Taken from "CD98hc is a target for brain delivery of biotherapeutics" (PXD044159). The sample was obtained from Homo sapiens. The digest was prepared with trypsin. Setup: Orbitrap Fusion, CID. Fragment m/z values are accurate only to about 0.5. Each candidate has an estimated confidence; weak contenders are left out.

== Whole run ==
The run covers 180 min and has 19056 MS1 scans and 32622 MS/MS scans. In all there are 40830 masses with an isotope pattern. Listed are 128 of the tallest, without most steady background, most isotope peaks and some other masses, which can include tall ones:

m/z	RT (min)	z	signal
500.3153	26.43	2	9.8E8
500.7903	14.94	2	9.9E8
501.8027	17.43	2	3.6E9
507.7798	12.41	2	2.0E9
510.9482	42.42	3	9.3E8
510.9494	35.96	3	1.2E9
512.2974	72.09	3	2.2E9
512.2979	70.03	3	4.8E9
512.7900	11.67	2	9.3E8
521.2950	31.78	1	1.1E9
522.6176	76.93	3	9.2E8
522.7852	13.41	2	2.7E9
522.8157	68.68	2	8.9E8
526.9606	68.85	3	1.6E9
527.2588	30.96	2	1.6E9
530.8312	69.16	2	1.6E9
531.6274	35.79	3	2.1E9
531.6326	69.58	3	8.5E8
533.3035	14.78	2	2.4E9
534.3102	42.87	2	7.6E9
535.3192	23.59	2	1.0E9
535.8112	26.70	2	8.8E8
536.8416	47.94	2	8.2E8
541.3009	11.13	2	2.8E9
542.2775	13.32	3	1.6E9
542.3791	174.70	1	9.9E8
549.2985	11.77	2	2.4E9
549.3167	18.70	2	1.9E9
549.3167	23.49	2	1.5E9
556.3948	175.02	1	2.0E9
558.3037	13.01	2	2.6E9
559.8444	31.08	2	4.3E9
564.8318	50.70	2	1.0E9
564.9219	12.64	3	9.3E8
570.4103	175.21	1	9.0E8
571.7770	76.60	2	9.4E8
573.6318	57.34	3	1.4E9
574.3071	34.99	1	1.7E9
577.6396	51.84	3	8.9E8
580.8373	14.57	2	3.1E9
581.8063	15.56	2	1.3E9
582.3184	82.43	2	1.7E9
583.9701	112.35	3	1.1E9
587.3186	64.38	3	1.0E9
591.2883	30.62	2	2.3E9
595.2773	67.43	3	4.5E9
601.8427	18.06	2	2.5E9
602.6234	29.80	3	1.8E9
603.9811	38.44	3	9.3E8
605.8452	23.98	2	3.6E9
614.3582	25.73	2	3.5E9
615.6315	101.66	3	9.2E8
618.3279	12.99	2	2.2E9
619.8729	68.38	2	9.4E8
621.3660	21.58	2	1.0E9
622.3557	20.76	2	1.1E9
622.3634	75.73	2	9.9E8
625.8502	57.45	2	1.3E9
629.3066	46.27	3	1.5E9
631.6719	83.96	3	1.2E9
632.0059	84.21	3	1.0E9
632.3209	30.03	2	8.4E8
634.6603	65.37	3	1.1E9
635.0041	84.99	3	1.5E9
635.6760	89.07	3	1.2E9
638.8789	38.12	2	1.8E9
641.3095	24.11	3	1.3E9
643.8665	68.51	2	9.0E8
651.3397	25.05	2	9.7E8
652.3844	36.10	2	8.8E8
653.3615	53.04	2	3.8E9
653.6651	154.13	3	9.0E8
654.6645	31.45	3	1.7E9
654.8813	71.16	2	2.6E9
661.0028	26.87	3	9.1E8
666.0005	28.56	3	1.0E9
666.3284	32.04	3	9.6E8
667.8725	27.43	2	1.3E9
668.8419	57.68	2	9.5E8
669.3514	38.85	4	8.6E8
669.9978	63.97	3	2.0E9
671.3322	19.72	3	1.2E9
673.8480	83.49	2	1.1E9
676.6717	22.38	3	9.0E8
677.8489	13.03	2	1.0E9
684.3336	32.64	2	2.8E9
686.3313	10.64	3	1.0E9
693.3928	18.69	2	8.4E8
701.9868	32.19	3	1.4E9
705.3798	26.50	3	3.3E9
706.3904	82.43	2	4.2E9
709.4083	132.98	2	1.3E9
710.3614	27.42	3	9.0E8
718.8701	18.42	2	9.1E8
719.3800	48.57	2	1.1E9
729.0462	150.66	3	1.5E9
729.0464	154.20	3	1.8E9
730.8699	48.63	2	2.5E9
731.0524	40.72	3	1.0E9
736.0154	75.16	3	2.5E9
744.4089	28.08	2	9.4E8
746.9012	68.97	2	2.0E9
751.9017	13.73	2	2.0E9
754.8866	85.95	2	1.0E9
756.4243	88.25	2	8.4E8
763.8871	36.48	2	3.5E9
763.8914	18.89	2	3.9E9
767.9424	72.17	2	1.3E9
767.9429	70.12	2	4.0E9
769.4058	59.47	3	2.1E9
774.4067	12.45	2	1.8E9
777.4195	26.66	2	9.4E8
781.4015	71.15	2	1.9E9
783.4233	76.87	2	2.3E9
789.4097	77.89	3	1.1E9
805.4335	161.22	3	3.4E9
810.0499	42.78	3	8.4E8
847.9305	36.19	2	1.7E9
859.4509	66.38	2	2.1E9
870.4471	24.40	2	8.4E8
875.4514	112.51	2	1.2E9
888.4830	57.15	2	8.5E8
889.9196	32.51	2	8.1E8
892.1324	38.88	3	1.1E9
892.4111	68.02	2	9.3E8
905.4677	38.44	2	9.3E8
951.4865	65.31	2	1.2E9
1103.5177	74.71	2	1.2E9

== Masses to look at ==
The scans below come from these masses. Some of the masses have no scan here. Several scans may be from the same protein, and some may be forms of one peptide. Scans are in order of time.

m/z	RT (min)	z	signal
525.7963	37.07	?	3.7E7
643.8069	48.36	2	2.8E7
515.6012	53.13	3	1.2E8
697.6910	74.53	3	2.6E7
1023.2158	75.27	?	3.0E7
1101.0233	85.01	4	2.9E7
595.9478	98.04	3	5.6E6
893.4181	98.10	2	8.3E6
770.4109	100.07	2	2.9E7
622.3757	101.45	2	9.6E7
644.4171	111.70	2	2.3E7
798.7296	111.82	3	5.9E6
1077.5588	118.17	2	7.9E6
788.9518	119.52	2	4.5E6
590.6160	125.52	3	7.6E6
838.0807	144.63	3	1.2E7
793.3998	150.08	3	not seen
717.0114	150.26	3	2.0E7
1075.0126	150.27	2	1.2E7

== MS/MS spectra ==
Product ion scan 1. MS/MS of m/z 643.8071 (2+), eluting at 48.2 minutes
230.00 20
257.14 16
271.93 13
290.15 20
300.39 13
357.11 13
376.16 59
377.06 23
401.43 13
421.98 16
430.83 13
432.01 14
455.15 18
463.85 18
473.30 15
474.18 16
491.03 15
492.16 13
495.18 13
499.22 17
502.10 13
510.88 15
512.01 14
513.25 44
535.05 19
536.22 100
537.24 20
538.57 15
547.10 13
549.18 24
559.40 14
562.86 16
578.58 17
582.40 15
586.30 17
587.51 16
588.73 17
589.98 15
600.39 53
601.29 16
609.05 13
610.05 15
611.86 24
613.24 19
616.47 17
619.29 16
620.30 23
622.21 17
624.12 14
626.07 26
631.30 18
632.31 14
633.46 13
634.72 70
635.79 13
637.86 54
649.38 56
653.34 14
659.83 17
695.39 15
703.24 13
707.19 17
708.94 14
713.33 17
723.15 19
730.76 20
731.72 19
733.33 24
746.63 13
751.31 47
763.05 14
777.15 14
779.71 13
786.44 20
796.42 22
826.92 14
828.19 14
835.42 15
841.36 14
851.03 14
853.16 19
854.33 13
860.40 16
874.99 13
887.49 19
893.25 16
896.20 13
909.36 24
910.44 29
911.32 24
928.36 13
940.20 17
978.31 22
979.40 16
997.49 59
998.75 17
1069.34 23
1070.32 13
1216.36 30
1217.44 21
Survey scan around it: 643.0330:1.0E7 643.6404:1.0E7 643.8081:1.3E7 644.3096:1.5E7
Fragment matches: 376.16 [y1], 536.22 [y2], 649.38 [y3], 796.42 [y4], 910.44 [y6], 997.49 [y7], 290.15 [b2], 377.06 [b3], 491.03 [b5], 751.31 [b7], 631.30 [y3-H2O], 271.93 [b2-H2O], 893.25 [b8-H2O], 634.72 [p-H2O++], 537.24 [y2 iso1]
Potential peptides:
- C[Carbamidomethyl]ESGGFIC[Carbamidomethyl]K[TMT6plex]	99%
Source protein: Inositol 1,4,5-trisphosphate-gated calcium channel ITPR1 (ITPR1, Q14643)

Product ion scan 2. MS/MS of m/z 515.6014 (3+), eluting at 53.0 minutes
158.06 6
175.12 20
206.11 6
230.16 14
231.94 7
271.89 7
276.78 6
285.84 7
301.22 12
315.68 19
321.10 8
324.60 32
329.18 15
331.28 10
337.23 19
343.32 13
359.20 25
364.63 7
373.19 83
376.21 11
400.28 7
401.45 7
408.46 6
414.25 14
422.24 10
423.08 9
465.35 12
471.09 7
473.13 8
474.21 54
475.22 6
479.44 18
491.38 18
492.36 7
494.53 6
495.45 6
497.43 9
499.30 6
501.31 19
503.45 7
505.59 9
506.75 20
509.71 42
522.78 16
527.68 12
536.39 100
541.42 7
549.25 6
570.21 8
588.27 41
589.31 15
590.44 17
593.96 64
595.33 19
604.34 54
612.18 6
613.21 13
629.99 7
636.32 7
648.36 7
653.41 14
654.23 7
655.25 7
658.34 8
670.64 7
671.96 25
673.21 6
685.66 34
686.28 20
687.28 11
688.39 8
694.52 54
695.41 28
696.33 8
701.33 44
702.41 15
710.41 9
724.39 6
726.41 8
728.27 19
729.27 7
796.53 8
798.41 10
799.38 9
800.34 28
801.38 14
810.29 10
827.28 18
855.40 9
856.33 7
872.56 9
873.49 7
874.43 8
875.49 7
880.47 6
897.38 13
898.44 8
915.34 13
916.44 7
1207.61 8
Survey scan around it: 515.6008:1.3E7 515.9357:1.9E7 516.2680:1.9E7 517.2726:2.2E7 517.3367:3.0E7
Fragment matches: 175.12 [y1], 501.31 [y3], 588.27 [y4], 701.33 [y5], 800.34 [y6], 915.34 [y7], 536.39 [y8++], 593.96 [y9++], 359.20 [b1], 474.21 [b2], 315.68 [b3++], 373.19 [b4++], 479.44 [b6++], 522.78 [b7++], 1207.61 [b8], 604.34 [b8++], 685.66 [b9++], 158.06 [y1-NH3], 321.10 [y2-NH3], 570.21 [y4-H2O], 595.33 [b8-H2O++], 331.28 [a1], 509.71 [p-H2O+++], 475.22 [b2 iso1], 589.31 [y4 iso1], 702.41 [y5 iso1], 801.38 [y6 iso1], 916.44 [y7 iso1]
Potential peptides:
- [TMT6plex]-EDRDVLSYYR	99%
Source protein: Inositol 1,4,5-trisphosphate-gated calcium channel ITPR1 (ITPR1, Q14643)

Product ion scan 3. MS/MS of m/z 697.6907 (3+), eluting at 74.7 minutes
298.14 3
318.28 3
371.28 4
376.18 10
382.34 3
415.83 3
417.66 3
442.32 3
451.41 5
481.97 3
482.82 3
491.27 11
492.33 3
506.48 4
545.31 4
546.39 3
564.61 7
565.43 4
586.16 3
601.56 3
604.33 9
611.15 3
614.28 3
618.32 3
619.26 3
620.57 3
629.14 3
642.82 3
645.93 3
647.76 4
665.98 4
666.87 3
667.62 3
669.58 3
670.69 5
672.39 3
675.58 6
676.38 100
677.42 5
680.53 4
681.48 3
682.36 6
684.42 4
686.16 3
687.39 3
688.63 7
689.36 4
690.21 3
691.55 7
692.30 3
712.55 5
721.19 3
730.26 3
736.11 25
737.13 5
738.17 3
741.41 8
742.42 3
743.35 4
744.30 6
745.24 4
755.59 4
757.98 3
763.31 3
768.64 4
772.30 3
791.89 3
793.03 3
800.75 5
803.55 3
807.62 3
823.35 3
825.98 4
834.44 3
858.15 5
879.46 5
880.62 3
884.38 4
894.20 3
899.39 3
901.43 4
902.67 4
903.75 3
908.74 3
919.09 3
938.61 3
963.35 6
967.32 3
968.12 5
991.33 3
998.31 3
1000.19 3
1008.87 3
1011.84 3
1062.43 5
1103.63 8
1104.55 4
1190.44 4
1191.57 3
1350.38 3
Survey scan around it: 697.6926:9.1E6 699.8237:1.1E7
Fragment matches: 376.18 [y1], 491.27 [y2], 604.33 [y3], 741.41 [y4], 901.43 [y5], 763.31 [b5], 834.44 [b6], 963.35 [b7], 1062.43 [b8], 1190.44 [b9], 736.11 [b11-NH3++], 492.33 [y2 iso1], 742.42 [y4 iso1], 1191.57 [b9 iso1]
Potential peptides:
- [TMT6plex]-GEM[Oxidation]SLAEVQC[Carbamidomethyl]HLDK[TMT6plex]	99%
Source protein: Inositol 1,4,5-trisphosphate-gated calcium channel ITPR1 (ITPR1, Q14643)

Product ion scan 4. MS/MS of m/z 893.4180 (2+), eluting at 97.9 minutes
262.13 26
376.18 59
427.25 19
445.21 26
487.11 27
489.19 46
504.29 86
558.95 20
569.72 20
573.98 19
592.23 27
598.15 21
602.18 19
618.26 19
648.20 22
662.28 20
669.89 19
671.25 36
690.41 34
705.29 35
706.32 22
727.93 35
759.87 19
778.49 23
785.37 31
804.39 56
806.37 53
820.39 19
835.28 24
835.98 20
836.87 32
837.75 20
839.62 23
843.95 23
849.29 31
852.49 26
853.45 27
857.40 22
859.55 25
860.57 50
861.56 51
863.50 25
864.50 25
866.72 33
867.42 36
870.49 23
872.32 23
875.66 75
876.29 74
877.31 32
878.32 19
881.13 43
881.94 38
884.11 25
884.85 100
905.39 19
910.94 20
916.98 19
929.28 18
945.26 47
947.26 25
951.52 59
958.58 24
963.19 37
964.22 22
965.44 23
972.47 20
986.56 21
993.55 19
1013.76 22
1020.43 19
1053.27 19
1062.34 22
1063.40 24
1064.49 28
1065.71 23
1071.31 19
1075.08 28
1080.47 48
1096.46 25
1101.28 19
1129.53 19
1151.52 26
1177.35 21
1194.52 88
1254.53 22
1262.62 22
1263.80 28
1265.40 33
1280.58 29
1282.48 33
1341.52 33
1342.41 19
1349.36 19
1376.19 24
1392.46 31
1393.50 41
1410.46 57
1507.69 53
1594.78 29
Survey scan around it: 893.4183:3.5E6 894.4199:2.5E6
Fragment matches: 376.18 [y1], 504.29 [y2], 690.41 [y3], 804.39 [y4], 951.52 [y5], 1080.47 [y6], 1194.52 [y7], 1341.52 [y8], 671.25 [y8++], 727.93 [y9++], 785.37 [y10++], 445.21 [b4], 592.23 [b5], 835.28 [b7], 1096.46 [b9], 1282.48 [b10], 1410.46 [b11], 1265.40 [b10-NH3], 1392.46 [b11-H2O], 1393.50 [b11-NH3], 1342.41 [y8 iso1]
Potential peptides:
- SEDLFNEM[Oxidation]NWQK[TMT6plex]	99%
Source protein: Inositol 1,4,5-trisphosphate-gated calcium channel ITPR1 (ITPR1, Q14643)

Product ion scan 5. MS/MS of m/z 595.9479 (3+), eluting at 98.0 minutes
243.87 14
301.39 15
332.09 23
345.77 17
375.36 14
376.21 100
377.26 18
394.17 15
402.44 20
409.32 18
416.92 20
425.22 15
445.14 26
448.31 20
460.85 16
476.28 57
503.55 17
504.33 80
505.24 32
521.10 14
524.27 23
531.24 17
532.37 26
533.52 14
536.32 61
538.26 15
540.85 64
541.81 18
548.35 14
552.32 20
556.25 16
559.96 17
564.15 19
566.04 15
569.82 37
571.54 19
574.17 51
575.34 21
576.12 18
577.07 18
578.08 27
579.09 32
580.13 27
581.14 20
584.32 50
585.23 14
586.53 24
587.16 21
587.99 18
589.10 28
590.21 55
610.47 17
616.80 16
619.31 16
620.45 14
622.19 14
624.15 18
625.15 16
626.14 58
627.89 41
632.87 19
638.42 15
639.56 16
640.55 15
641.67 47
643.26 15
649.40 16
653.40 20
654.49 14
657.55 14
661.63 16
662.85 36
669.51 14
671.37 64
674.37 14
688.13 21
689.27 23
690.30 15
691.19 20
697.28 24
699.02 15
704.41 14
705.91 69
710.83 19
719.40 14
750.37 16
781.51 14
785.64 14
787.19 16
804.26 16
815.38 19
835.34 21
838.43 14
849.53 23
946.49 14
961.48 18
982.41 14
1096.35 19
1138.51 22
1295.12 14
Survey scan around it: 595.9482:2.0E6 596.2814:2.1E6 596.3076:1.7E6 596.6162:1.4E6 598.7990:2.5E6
Same neutral mass as scan 4, at another charge and at about the same time. Recurring here: that scan's b4, b7, b9, y1, y2, y4, y8++ and y10++.
Fragment matches: 376.21 [y1], 504.33 [y2], 804.26 [y4], 476.28 [y5++], 540.85 [y6++], 671.37 [y8++], 785.64 [y10++], 332.09 [b3], 445.14 [b4], 835.34 [b7], 982.41 [b8], 1096.35 [b9], 641.67 [b10++], 705.91 [b11++], 574.17 [b5-H2O], 590.21 [p-H2O+++], 377.26 [y1 iso1], 505.24 [y2 iso1], 575.34 [b5-H2O iso1]
Potential peptides:
- SEDLFNEM[Oxidation]NWQK[TMT6plex]	99%
Source protein: Inositol 1,4,5-trisphosphate-gated calcium channel ITPR1 (ITPR1, Q14643)

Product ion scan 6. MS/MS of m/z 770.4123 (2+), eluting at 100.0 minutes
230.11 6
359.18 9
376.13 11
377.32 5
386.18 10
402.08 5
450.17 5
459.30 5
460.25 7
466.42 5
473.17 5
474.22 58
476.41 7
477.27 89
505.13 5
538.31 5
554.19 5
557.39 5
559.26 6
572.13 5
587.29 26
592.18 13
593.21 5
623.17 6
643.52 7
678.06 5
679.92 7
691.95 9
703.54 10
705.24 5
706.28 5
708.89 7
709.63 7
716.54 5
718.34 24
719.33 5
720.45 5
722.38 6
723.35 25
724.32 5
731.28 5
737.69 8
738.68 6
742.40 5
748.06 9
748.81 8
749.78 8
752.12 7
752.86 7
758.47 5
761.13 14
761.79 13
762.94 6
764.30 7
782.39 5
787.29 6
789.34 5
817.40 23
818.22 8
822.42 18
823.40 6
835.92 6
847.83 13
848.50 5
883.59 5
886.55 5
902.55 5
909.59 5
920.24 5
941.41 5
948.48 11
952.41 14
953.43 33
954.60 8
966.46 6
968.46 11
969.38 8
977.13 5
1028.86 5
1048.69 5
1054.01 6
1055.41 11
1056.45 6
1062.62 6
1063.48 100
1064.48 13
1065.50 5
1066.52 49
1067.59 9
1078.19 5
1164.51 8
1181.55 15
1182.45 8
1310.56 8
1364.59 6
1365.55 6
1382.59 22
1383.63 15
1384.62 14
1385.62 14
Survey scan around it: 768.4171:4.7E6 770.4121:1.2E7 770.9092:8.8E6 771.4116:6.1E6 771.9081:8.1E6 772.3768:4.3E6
Fragment matches: 376.13 [y1], 477.27 [y2], 592.18 [y3], 723.35 [y4], 822.42 [y5], 953.43 [y6], 1066.52 [y7], 1181.55 [y8], 359.18 [b1], 474.22 [b2], 587.29 [b3], 718.34 [b4], 817.40 [b5], 948.48 [b6], 1063.48 [b7], 459.30 [y2-H2O], 460.25 [y2-NH3], 559.26 [a3], 593.21 [y3 iso1], 719.33 [b4 iso1], 724.32 [y4 iso1], 818.22 [b5 iso1], 823.40 [y5 iso1], 954.60 [y6 iso1], 1064.48 [b7 iso1], 1067.59 [y7 iso1], 1182.45 [y8 iso1]
Potential peptides:
- [TMT6plex]-EDIMVMDTK[TMT6plex]	99%
Source protein: Inositol 1,4,5-trisphosphate-gated calcium channel ITPR1 (ITPR1, Q14643)

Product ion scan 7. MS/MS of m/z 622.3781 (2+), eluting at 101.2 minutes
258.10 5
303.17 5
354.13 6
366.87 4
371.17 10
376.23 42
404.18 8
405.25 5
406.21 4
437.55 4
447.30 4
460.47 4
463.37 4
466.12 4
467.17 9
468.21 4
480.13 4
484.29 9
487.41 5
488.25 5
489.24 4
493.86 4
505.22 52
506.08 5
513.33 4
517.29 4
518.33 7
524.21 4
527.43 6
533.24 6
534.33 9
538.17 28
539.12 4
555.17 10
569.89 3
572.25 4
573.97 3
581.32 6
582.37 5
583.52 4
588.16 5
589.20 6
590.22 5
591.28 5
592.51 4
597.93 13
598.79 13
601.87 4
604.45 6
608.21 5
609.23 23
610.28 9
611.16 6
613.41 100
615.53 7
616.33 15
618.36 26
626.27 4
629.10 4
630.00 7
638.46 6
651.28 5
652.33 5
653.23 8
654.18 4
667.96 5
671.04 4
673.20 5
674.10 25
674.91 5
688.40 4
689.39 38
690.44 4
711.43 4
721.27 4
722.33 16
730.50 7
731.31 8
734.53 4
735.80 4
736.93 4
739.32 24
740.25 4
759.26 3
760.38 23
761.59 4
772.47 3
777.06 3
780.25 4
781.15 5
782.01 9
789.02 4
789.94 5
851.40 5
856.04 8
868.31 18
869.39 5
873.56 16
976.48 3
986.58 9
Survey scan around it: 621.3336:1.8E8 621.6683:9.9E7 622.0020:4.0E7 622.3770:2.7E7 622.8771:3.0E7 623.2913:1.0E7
Fragment matches: 376.23 [y1], 505.22 [y2], 618.36 [y3], 689.39 [y4], 760.38 [y5], 873.56 [y6], 986.58 [y7], 258.10 [b2], 371.17 [b3], 484.29 [b4], 555.17 [b5], 626.27 [b6], 739.32 [b7], 868.31 [b8], 354.13 [b3-NH3], 467.17 [b4-NH3], 538.17 [b5-NH3], 609.23 [b6-NH3], 722.33 [b7-NH3], 851.40 [b8-NH3], 613.41 [p-H2O++], 468.21 [b4-NH3 iso1], 506.08 [y2 iso1], 539.12 [b5-NH3 iso1], 610.28 [b6-NH3 iso1], 690.44 [y4 iso1], 740.25 [b7 iso1], 869.39 [b8 iso1]
Potential peptides:
- QEILAALEK[TMT6plex]	99%
Source protein: Prosaposin (PSAP, P07602)

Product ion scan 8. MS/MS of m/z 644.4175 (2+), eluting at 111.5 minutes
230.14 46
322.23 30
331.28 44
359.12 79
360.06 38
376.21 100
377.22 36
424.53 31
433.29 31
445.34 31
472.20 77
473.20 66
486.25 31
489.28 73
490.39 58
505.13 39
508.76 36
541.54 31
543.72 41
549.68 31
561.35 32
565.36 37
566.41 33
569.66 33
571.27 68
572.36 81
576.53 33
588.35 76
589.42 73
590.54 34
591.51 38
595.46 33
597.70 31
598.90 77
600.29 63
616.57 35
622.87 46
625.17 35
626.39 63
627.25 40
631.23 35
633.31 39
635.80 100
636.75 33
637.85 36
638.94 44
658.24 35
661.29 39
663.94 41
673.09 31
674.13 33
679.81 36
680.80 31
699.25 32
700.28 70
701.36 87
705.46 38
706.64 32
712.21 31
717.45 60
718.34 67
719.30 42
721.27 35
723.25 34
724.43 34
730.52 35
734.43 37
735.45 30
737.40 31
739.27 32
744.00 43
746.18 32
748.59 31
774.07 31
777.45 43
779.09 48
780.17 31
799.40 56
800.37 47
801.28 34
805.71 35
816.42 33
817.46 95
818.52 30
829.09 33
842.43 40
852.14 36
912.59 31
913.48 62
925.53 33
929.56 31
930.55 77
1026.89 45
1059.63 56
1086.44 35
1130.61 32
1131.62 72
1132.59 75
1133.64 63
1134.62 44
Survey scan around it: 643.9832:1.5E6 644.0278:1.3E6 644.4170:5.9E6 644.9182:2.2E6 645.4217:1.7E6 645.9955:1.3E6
Fragment matches: 376.21 [y1], 489.28 [y2], 588.35 [y3], 717.45 [y4], 816.42 [y5], 929.56 [y6], 359.12 [b1], 472.20 [b2], 571.27 [b3], 700.28 [b4], 799.40 [b5], 377.22 [y1 iso1]
Potential peptides:
- [TMT6plex]-ELVEVIK[TMT6plex]	99%
Source protein: Inositol 1,4,5-trisphosphate-gated calcium channel ITPR1 (ITPR1, Q14643)

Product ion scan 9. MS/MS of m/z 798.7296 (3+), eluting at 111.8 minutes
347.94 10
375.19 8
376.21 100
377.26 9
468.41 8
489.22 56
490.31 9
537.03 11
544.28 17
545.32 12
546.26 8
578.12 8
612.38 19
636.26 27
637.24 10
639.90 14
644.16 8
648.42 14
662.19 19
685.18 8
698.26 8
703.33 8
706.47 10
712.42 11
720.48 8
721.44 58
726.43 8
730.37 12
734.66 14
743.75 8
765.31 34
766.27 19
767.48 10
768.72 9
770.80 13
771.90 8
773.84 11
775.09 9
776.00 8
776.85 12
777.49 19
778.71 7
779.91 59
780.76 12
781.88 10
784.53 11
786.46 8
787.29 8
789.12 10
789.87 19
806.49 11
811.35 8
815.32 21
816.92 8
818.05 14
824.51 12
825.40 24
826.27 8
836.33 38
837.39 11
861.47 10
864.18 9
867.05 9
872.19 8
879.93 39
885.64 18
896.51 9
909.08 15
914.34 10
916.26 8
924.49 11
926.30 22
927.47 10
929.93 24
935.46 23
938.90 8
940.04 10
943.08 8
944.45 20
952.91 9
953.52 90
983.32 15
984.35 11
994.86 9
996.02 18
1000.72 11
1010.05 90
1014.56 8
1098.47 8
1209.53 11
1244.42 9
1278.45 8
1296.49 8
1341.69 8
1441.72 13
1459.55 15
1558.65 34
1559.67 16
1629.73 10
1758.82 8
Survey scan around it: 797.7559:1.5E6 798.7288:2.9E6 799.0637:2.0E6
Fragment matches: 376.21 [y1], 489.22 [y2], 636.26 [y3], 765.31 [y4], 836.33 [y5], 935.46 [y6], 468.41 [y6++], 1098.47 [y7], 706.47 [y10++], 734.66 [y11++], 867.05 [y13++], 662.19 [b4], 825.40 [b5], 926.30 [b6], 983.32 [b7], 1209.53 [b9], 1296.49 [b10], 1459.55 [b11], 730.37 [b11++], 1558.65 [b12], 779.91 [b12++], 1629.73 [b13], 815.32 [b13++], 1758.82 [b14], 879.93 [b14++], 953.52 [b15++], 1010.05 [b16++], 644.16 [b4-H2O], 1278.45 [b10-H2O], 639.90 [b10-H2O++], 721.44 [b11-H2O++], 770.80 [b12-H2O++], 806.49 [b13-H2O++], 944.45 [b15-H2O++], 377.26 [y1 iso1], 490.31 [y2 iso1], 637.24 [y3 iso1], 766.27 [y4 iso1], 826.27 [b5 iso1], 837.39 [y5 iso1], 927.47 [b6 iso1], 984.35 [b7 iso1], 1559.67 [b12 iso1]
Potential peptides:
- [TMT6plex]-DSTEYTGPESYVAEM[Oxidation]IK[TMT6plex]	99%
Source protein: Inositol 1,4,5-trisphosphate-gated calcium channel ITPR1 (ITPR1, Q14643)

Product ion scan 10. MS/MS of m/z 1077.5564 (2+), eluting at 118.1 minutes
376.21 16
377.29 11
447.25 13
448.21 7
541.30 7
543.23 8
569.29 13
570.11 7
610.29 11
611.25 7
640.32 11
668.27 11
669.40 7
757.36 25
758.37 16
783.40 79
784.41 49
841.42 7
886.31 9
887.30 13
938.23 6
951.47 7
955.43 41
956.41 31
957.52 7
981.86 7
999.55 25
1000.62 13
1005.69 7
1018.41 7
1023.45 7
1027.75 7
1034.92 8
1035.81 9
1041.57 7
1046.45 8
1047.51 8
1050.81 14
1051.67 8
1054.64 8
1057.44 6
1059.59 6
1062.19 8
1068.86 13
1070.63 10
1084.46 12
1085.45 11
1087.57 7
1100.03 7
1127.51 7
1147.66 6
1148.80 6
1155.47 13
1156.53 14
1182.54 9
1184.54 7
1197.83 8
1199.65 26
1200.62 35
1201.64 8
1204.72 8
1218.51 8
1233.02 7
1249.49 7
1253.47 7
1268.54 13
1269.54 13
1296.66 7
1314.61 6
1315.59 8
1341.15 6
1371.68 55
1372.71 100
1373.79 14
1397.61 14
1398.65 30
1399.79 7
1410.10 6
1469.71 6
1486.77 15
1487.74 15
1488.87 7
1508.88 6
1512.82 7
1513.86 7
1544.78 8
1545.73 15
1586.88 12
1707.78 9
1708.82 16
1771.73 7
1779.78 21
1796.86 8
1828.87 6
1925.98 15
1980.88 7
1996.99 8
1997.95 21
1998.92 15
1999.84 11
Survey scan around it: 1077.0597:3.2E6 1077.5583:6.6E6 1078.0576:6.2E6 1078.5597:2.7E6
Fragment matches: 376.21 [y1], 447.25 [y2], 610.29 [y3], 757.36 [y4], 999.55 [y6], 1070.63 [y7], 1199.65 [y8], 1314.61 [y9], 1371.68 [y10], 1486.77 [y11], 569.29 [b4], 668.27 [b5], 783.40 [b6], 955.43 [b8], 1084.46 [b9], 1155.47 [b10], 1268.54 [b11], 1397.61 [b12], 1544.78 [b13], 1707.78 [b14], 1182.54 [y8-NH3], 1296.66 [y9-H2O], 1469.71 [y11-NH3], 541.30 [a4], 640.32 [a5], 1127.51 [a10], 1068.86 [p-H2O++], 758.37 [y4 iso1], 784.41 [b6 iso1], 956.41 [b8 iso1], 1000.62 [y6 iso1], 1269.54 [b11 iso1], 1487.74 [y11 iso1]
Potential peptides:
- [TMT6plex]-PGGQVDGDEALEFYAK[TMT6plex]	99%
Source protein: Inositol 1,4,5-trisphosphate-gated calcium channel ITPR1 (ITPR1, Q14643)

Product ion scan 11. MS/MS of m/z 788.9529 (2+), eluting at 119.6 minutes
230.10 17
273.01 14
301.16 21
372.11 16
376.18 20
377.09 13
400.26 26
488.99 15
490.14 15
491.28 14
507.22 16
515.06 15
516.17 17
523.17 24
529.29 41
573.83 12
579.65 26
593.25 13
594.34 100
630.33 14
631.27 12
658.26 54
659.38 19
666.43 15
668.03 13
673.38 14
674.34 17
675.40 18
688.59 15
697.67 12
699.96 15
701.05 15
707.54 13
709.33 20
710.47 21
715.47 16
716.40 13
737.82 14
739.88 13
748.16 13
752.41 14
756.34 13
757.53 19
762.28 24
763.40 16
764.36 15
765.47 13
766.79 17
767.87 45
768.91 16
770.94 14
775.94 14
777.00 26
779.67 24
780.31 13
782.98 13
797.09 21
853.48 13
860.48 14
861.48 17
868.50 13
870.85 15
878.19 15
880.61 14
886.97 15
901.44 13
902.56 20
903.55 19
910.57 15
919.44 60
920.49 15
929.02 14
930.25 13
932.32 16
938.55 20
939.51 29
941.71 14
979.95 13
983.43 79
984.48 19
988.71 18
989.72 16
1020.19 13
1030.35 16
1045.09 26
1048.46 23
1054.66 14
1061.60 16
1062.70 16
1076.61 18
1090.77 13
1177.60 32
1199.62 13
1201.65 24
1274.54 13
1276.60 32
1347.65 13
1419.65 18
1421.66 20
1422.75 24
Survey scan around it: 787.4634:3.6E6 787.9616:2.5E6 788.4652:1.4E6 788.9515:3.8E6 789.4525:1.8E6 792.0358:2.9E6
Fragment matches: 376.18 [y1], 523.17 [y2], 594.34 [y3], 709.33 [y4], 919.44 [y6], 1048.46 [y7], 1177.60 [y8], 1276.60 [y9], 301.16 [b1], 400.26 [b2], 529.29 [b3], 658.26 [b4], 868.50 [b6], 983.43 [b7], 372.11 [a2], 659.38 [b4 iso1], 920.49 [y6 iso1], 984.48 [b7 iso1]
Potential peptides:
- [TMT6plex]-AVEEPLN[Deamidated]AFK[TMT6plex]	99%
Source protein: Leukocyte surface antigen CD47 (CD47, Q08722)

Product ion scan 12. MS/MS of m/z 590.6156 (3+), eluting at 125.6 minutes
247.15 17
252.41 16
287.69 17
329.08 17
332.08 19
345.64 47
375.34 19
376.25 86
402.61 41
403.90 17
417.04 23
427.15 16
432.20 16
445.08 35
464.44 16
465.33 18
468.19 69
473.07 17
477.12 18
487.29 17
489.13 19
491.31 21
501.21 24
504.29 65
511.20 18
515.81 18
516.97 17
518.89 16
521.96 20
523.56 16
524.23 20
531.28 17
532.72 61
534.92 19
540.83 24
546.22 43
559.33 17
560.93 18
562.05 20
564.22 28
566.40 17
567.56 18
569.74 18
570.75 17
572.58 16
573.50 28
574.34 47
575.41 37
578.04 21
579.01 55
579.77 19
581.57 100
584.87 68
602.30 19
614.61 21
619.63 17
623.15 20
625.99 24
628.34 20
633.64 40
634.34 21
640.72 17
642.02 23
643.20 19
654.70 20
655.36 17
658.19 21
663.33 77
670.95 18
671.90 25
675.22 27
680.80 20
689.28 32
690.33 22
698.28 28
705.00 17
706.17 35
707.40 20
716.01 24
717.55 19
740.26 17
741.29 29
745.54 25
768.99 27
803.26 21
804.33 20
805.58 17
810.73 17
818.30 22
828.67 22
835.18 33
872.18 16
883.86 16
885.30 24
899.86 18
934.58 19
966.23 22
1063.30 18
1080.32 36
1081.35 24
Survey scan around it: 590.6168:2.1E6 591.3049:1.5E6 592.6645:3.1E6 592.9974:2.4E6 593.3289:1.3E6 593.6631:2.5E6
Relative to scan 4, the neutral mass is about 16.00 Da lighter. Recurring here: scan 4's b4, b7, y1, y2, y3 and y4. Shifted by that mass, divided by the ion's charge: scan 4's b9 to 1080.32, y8++ to 663.33.
Fragment matches: 376.25 [y1], 504.29 [y2], 690.33 [y3], 345.64 [y3++], 804.33 [y4], 402.61 [y4++], 468.19 [y5++], 532.72 [y6++], 663.33 [y8++], 332.08 [b3], 445.08 [b4], 706.17 [b6], 835.18 [b7], 966.23 [b8], 1080.32 [b9], 540.83 [b9++], 633.64 [b10++], 584.87 [p-H2O+++], 1081.35 [b9 iso1]
Potential peptides:
- SEDLFNEMNWQK[TMT6plex]	99%
Source protein: Inositol 1,4,5-trisphosphate-gated calcium channel ITPR1 (ITPR1, Q14643)

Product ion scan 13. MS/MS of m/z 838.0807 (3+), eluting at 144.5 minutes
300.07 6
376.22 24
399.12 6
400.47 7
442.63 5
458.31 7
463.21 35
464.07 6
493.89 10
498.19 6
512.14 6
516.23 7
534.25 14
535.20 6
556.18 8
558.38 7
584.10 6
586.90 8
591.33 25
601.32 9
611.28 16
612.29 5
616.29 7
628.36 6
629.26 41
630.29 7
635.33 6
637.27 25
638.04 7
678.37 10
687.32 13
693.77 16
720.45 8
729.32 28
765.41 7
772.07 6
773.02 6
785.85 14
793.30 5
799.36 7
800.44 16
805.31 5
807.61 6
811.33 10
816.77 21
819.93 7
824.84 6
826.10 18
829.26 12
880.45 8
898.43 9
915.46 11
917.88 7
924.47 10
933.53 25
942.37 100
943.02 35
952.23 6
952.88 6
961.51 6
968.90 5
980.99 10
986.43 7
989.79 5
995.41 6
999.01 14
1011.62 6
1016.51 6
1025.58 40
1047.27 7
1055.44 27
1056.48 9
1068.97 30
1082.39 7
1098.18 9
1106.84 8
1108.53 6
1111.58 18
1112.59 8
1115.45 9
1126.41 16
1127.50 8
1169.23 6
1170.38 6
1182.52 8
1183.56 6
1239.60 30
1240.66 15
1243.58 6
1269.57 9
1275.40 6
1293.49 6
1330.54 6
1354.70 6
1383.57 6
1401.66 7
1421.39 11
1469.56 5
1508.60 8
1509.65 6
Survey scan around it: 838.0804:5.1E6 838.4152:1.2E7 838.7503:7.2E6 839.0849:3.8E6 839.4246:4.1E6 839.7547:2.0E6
Fragment matches: 376.22 [y1], 463.21 [y2], 534.25 [y3], 591.33 [y4], 678.37 [y5], 765.41 [y6], 880.45 [y7], 637.27 [y10++], 693.77 [y11++], 729.32 [y12++], 785.85 [y13++], 999.01 [y17++], 1106.84 [y19++], 300.07 [b2], 629.26 [b5], 1055.44 [b9], 1126.41 [b10], 1239.60 [b11], 1354.70 [b12], 1469.56 [b13], 816.77 [b14++], 917.88 [b16++], 961.51 [b17++], 1025.58 [b19++], 1068.97 [b20++], 720.45 [y12-H2O++], 933.53 [y16-H2O++], 1098.18 [y19-H2O++], 498.19 [b4-H2O], 924.47 [b8-H2O], 1108.53 [b10-H2O], 980.99 [b18-H2O++], 611.28 [b5-H2O or b11-H2O++], 942.37 [b8 or y16++], 464.07 [y2 iso1], 535.20 [y3 iso1], 630.29 [b5 iso1], 1056.48 [b9 iso1], 1127.50 [b10 iso1], 1240.66 [b11 iso1]
Potential peptides:
- LWSEIPSEIAIDDYDSSGASK[TMT6plex]	99%
Source protein: Inositol 1,4,5-trisphosphate-gated calcium channel ITPR1 (ITPR1, Q14643)

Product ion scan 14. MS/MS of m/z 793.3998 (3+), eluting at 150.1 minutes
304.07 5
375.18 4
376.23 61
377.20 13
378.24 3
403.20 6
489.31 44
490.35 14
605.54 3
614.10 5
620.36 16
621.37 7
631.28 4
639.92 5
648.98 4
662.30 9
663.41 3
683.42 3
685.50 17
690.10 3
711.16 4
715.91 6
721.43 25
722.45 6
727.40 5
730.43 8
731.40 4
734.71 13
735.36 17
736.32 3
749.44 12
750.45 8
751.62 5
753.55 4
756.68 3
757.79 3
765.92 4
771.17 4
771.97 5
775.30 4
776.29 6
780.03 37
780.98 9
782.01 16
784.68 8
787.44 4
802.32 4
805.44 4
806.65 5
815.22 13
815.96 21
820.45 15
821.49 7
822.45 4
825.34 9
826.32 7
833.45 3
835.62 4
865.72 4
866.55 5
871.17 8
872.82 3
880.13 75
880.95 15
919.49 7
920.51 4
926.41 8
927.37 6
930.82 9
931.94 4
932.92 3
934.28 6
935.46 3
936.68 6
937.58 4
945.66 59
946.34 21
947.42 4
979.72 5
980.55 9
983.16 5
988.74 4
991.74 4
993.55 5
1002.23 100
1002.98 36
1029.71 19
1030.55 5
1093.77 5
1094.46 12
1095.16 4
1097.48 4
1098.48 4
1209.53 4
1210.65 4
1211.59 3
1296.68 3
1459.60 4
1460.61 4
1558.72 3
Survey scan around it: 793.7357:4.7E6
Against scan 9, this peptide measures about 15.99 Da lighter. Recurring here: scan 9's b11, b11++, b12, b12++, b13++, b14++, y1 and y2. Moved by the same mass, divided by the ion's charge: that scan's b15++ to 945.66, b16++ to 1002.23, y3 to 620.36, y4 to 749.44, y5 to 820.45.
Fragment matches: 376.23 [y1], 489.31 [y2], 620.36 [y3], 749.44 [y4], 820.45 [y5], 919.49 [y6], 662.30 [b4], 825.34 [b5], 926.41 [b6], 1209.53 [b9], 1296.68 [b10], 1459.60 [b11], 730.43 [b11++], 1558.72 [b12], 780.03 [b12++], 815.22 [b13++], 880.13 [b14++], 945.66 [b15++], 1002.23 [b16++], 721.43 [b11-H2O++], 377.20 [y1 iso1], 490.35 [y2 iso1], 621.37 [y3 iso1], 663.41 [b4 iso1], 821.49 [y5 iso1], 920.51 [y6 iso1], 927.37 [b6 iso1], 1210.65 [b9 iso1], 1460.61 [b11 iso1]
Potential peptides:
- [TMT6plex]-DSTEYTGPESYVAEMIK[TMT6plex]	99%
Source protein: Inositol 1,4,5-trisphosphate-gated calcium channel ITPR1 (ITPR1, Q14643)

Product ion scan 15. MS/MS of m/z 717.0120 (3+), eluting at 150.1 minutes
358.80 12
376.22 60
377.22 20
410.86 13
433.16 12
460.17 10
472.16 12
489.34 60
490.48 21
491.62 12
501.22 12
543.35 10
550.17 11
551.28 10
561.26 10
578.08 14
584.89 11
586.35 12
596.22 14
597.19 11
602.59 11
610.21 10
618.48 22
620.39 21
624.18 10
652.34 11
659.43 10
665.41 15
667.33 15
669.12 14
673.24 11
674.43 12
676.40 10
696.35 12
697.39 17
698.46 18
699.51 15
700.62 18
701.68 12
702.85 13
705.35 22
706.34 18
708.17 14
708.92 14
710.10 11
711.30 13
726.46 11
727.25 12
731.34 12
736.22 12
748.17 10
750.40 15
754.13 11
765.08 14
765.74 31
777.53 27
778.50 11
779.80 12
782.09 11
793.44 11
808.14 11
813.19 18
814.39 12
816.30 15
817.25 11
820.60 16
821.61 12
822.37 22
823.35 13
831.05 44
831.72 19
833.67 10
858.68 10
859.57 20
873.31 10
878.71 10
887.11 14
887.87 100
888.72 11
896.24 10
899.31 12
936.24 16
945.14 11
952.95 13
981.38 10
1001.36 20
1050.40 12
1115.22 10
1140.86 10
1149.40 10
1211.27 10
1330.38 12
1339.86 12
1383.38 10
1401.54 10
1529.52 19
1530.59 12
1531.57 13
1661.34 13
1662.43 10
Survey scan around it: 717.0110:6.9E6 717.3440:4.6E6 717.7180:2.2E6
Against scan 14, this peptide measures about 229.16 Da lighter. The peaks in common include scan 14's y1, y2, y3 and y5. Moved by the same mass, divided by the ion's charge: that scan's b4 to 433.16, b5 to 596.22, b6 to 697.39, b12++ to 665.41, b14++ to 765.74.
Fragment matches: 376.22 [y1], 489.34 [y2], 620.39 [y3], 820.60 [y5], 698.46 [y10++], 777.53 [y12++], 433.16 [b4], 596.22 [b5], 697.39 [b6], 665.41 [b12++], 1529.52 [b14], 765.74 [b14++], 831.05 [b15++], 887.87 [b16++], 736.22 [b7-H2O], 711.30 [p-H2O+++], 377.22 [y1 iso1], 490.48 [y2 iso1], 1530.59 [b14 iso1]
Potential peptides:
- DSTEYTGPESYVAEMIK[TMT6plex]	99%
Source protein: Inositol 1,4,5-trisphosphate-gated calcium channel ITPR1 (ITPR1, Q14643)

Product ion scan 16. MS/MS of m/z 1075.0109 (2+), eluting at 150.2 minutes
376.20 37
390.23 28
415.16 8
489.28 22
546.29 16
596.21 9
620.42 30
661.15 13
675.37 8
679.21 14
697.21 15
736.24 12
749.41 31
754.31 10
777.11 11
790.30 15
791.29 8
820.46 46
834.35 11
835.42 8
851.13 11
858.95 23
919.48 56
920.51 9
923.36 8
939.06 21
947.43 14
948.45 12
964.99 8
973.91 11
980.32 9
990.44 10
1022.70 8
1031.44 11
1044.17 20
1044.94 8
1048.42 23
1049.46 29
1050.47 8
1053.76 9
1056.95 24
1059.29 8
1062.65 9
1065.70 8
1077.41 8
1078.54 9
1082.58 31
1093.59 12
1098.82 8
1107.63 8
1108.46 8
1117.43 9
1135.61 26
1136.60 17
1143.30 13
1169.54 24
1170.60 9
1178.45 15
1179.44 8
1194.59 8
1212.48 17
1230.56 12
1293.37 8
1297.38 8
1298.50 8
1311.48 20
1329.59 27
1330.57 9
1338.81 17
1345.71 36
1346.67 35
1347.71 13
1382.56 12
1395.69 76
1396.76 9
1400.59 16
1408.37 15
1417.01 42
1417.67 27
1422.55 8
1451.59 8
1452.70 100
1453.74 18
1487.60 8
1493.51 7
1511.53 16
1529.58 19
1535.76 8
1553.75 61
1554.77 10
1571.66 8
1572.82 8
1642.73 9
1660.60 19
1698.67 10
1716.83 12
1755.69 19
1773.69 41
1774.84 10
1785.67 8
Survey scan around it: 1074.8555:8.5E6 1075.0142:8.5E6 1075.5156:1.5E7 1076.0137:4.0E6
The same neutral mass as scan 15, in a different charge state and at about the same time. Shared peaks include scan 15's b5, b6, b14, y1, y2, y3 and y5.
Fragment matches: 376.20 [y1], 489.28 [y2], 620.42 [y3], 749.41 [y4], 820.46 [y5], 919.48 [y6], 1082.58 [y7], 1169.54 [y8], 1298.50 [y9], 1395.69 [y10], 1452.70 [y11], 1553.75 [y12], 1716.83 [y13], 858.95 [y13++], 973.91 [y15++], 596.21 [b5], 697.21 [b6], 754.31 [b7], 980.32 [b9], 1230.56 [b11], 1329.59 [b12], 1400.59 [b13], 1529.58 [b14], 1660.60 [b15], 1773.69 [b16], 1535.76 [y12-H2O], 964.99 [y15-H2O++], 415.16 [b4-H2O], 679.21 [b6-H2O], 736.24 [b7-H2O], 1212.48 [b11-H2O], 1311.48 [b12-H2O], 1382.56 [b13-H2O], 1511.53 [b14-H2O], 1755.69 [b16-H2O], 920.51 [y6 iso1], 1170.60 [y8 iso1], 1330.57 [b12 iso1], 1396.76 [y10 iso1], 1453.74 [y11 iso1], 1554.77 [y12 iso1], 1774.84 [b16 iso1]
Potential peptides:
- DSTEYTGPESYVAEMIK[TMT6plex]	99%
Source protein: Inositol 1,4,5-trisphosphate-gated calcium channel ITPR1 (ITPR1, Q14643)

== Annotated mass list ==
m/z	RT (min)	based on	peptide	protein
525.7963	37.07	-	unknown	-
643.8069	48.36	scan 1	C[Carbamidomethyl]ESGGFIC[Carbamidomethyl]K[TMT6plex]	ITPR1
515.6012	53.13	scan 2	[TMT6plex]-EDRDVLSYYR	ITPR1
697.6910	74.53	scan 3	[TMT6plex]-GEM[Oxidation]SLAEVQC[Carbamidomethyl]HLDK[TMT6plex]	ITPR1
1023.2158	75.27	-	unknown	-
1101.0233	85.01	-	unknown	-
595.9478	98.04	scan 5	SEDLFNEM[Oxidation]NWQK[TMT6plex]	ITPR1
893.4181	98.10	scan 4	SEDLFNEM[Oxidation]NWQK[TMT6plex]	ITPR1
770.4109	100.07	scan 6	[TMT6plex]-EDIMVMDTK[TMT6plex]	ITPR1
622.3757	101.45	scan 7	QEILAALEK[TMT6plex]	PSAP
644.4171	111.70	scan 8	[TMT6plex]-ELVEVIK[TMT6plex]	ITPR1
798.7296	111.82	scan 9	[TMT6plex]-DSTEYTGPESYVAEM[Oxidation]IK[TMT6plex]	ITPR1
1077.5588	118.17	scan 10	[TMT6plex]-PGGQVDGDEALEFYAK[TMT6plex]	ITPR1
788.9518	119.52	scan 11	[TMT6plex]-AVEEPLN[Deamidated]AFK[TMT6plex]	CD47
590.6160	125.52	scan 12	SEDLFNEMNWQK[TMT6plex]	ITPR1
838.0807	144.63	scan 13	LWSEIPSEIAIDDYDSSGASK[TMT6plex]	ITPR1
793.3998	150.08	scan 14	[TMT6plex]-DSTEYTGPESYVAEMIK[TMT6plex]	ITPR1
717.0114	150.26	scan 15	DSTEYTGPESYVAEMIK[TMT6plex]	ITPR1
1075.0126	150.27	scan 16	DSTEYTGPESYVAEMIK[TMT6plex]	ITPR1

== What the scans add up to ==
- Scans 1, 2, 3, 4, 5, 6, 8, 9, 10, 12, 13, 14, 15 and 16: 9 peptides of Inositol 1,4,5-trisphosphate-gated calcium channel ITPR1 (ITPR1, Q14643). These scans cover residues 726-735, 807-827, 973-981, 1656-1664, 1796-1809, 2128-2134, 2184-2199, 2255-2266 and 2660-2676 of its 2758 residues.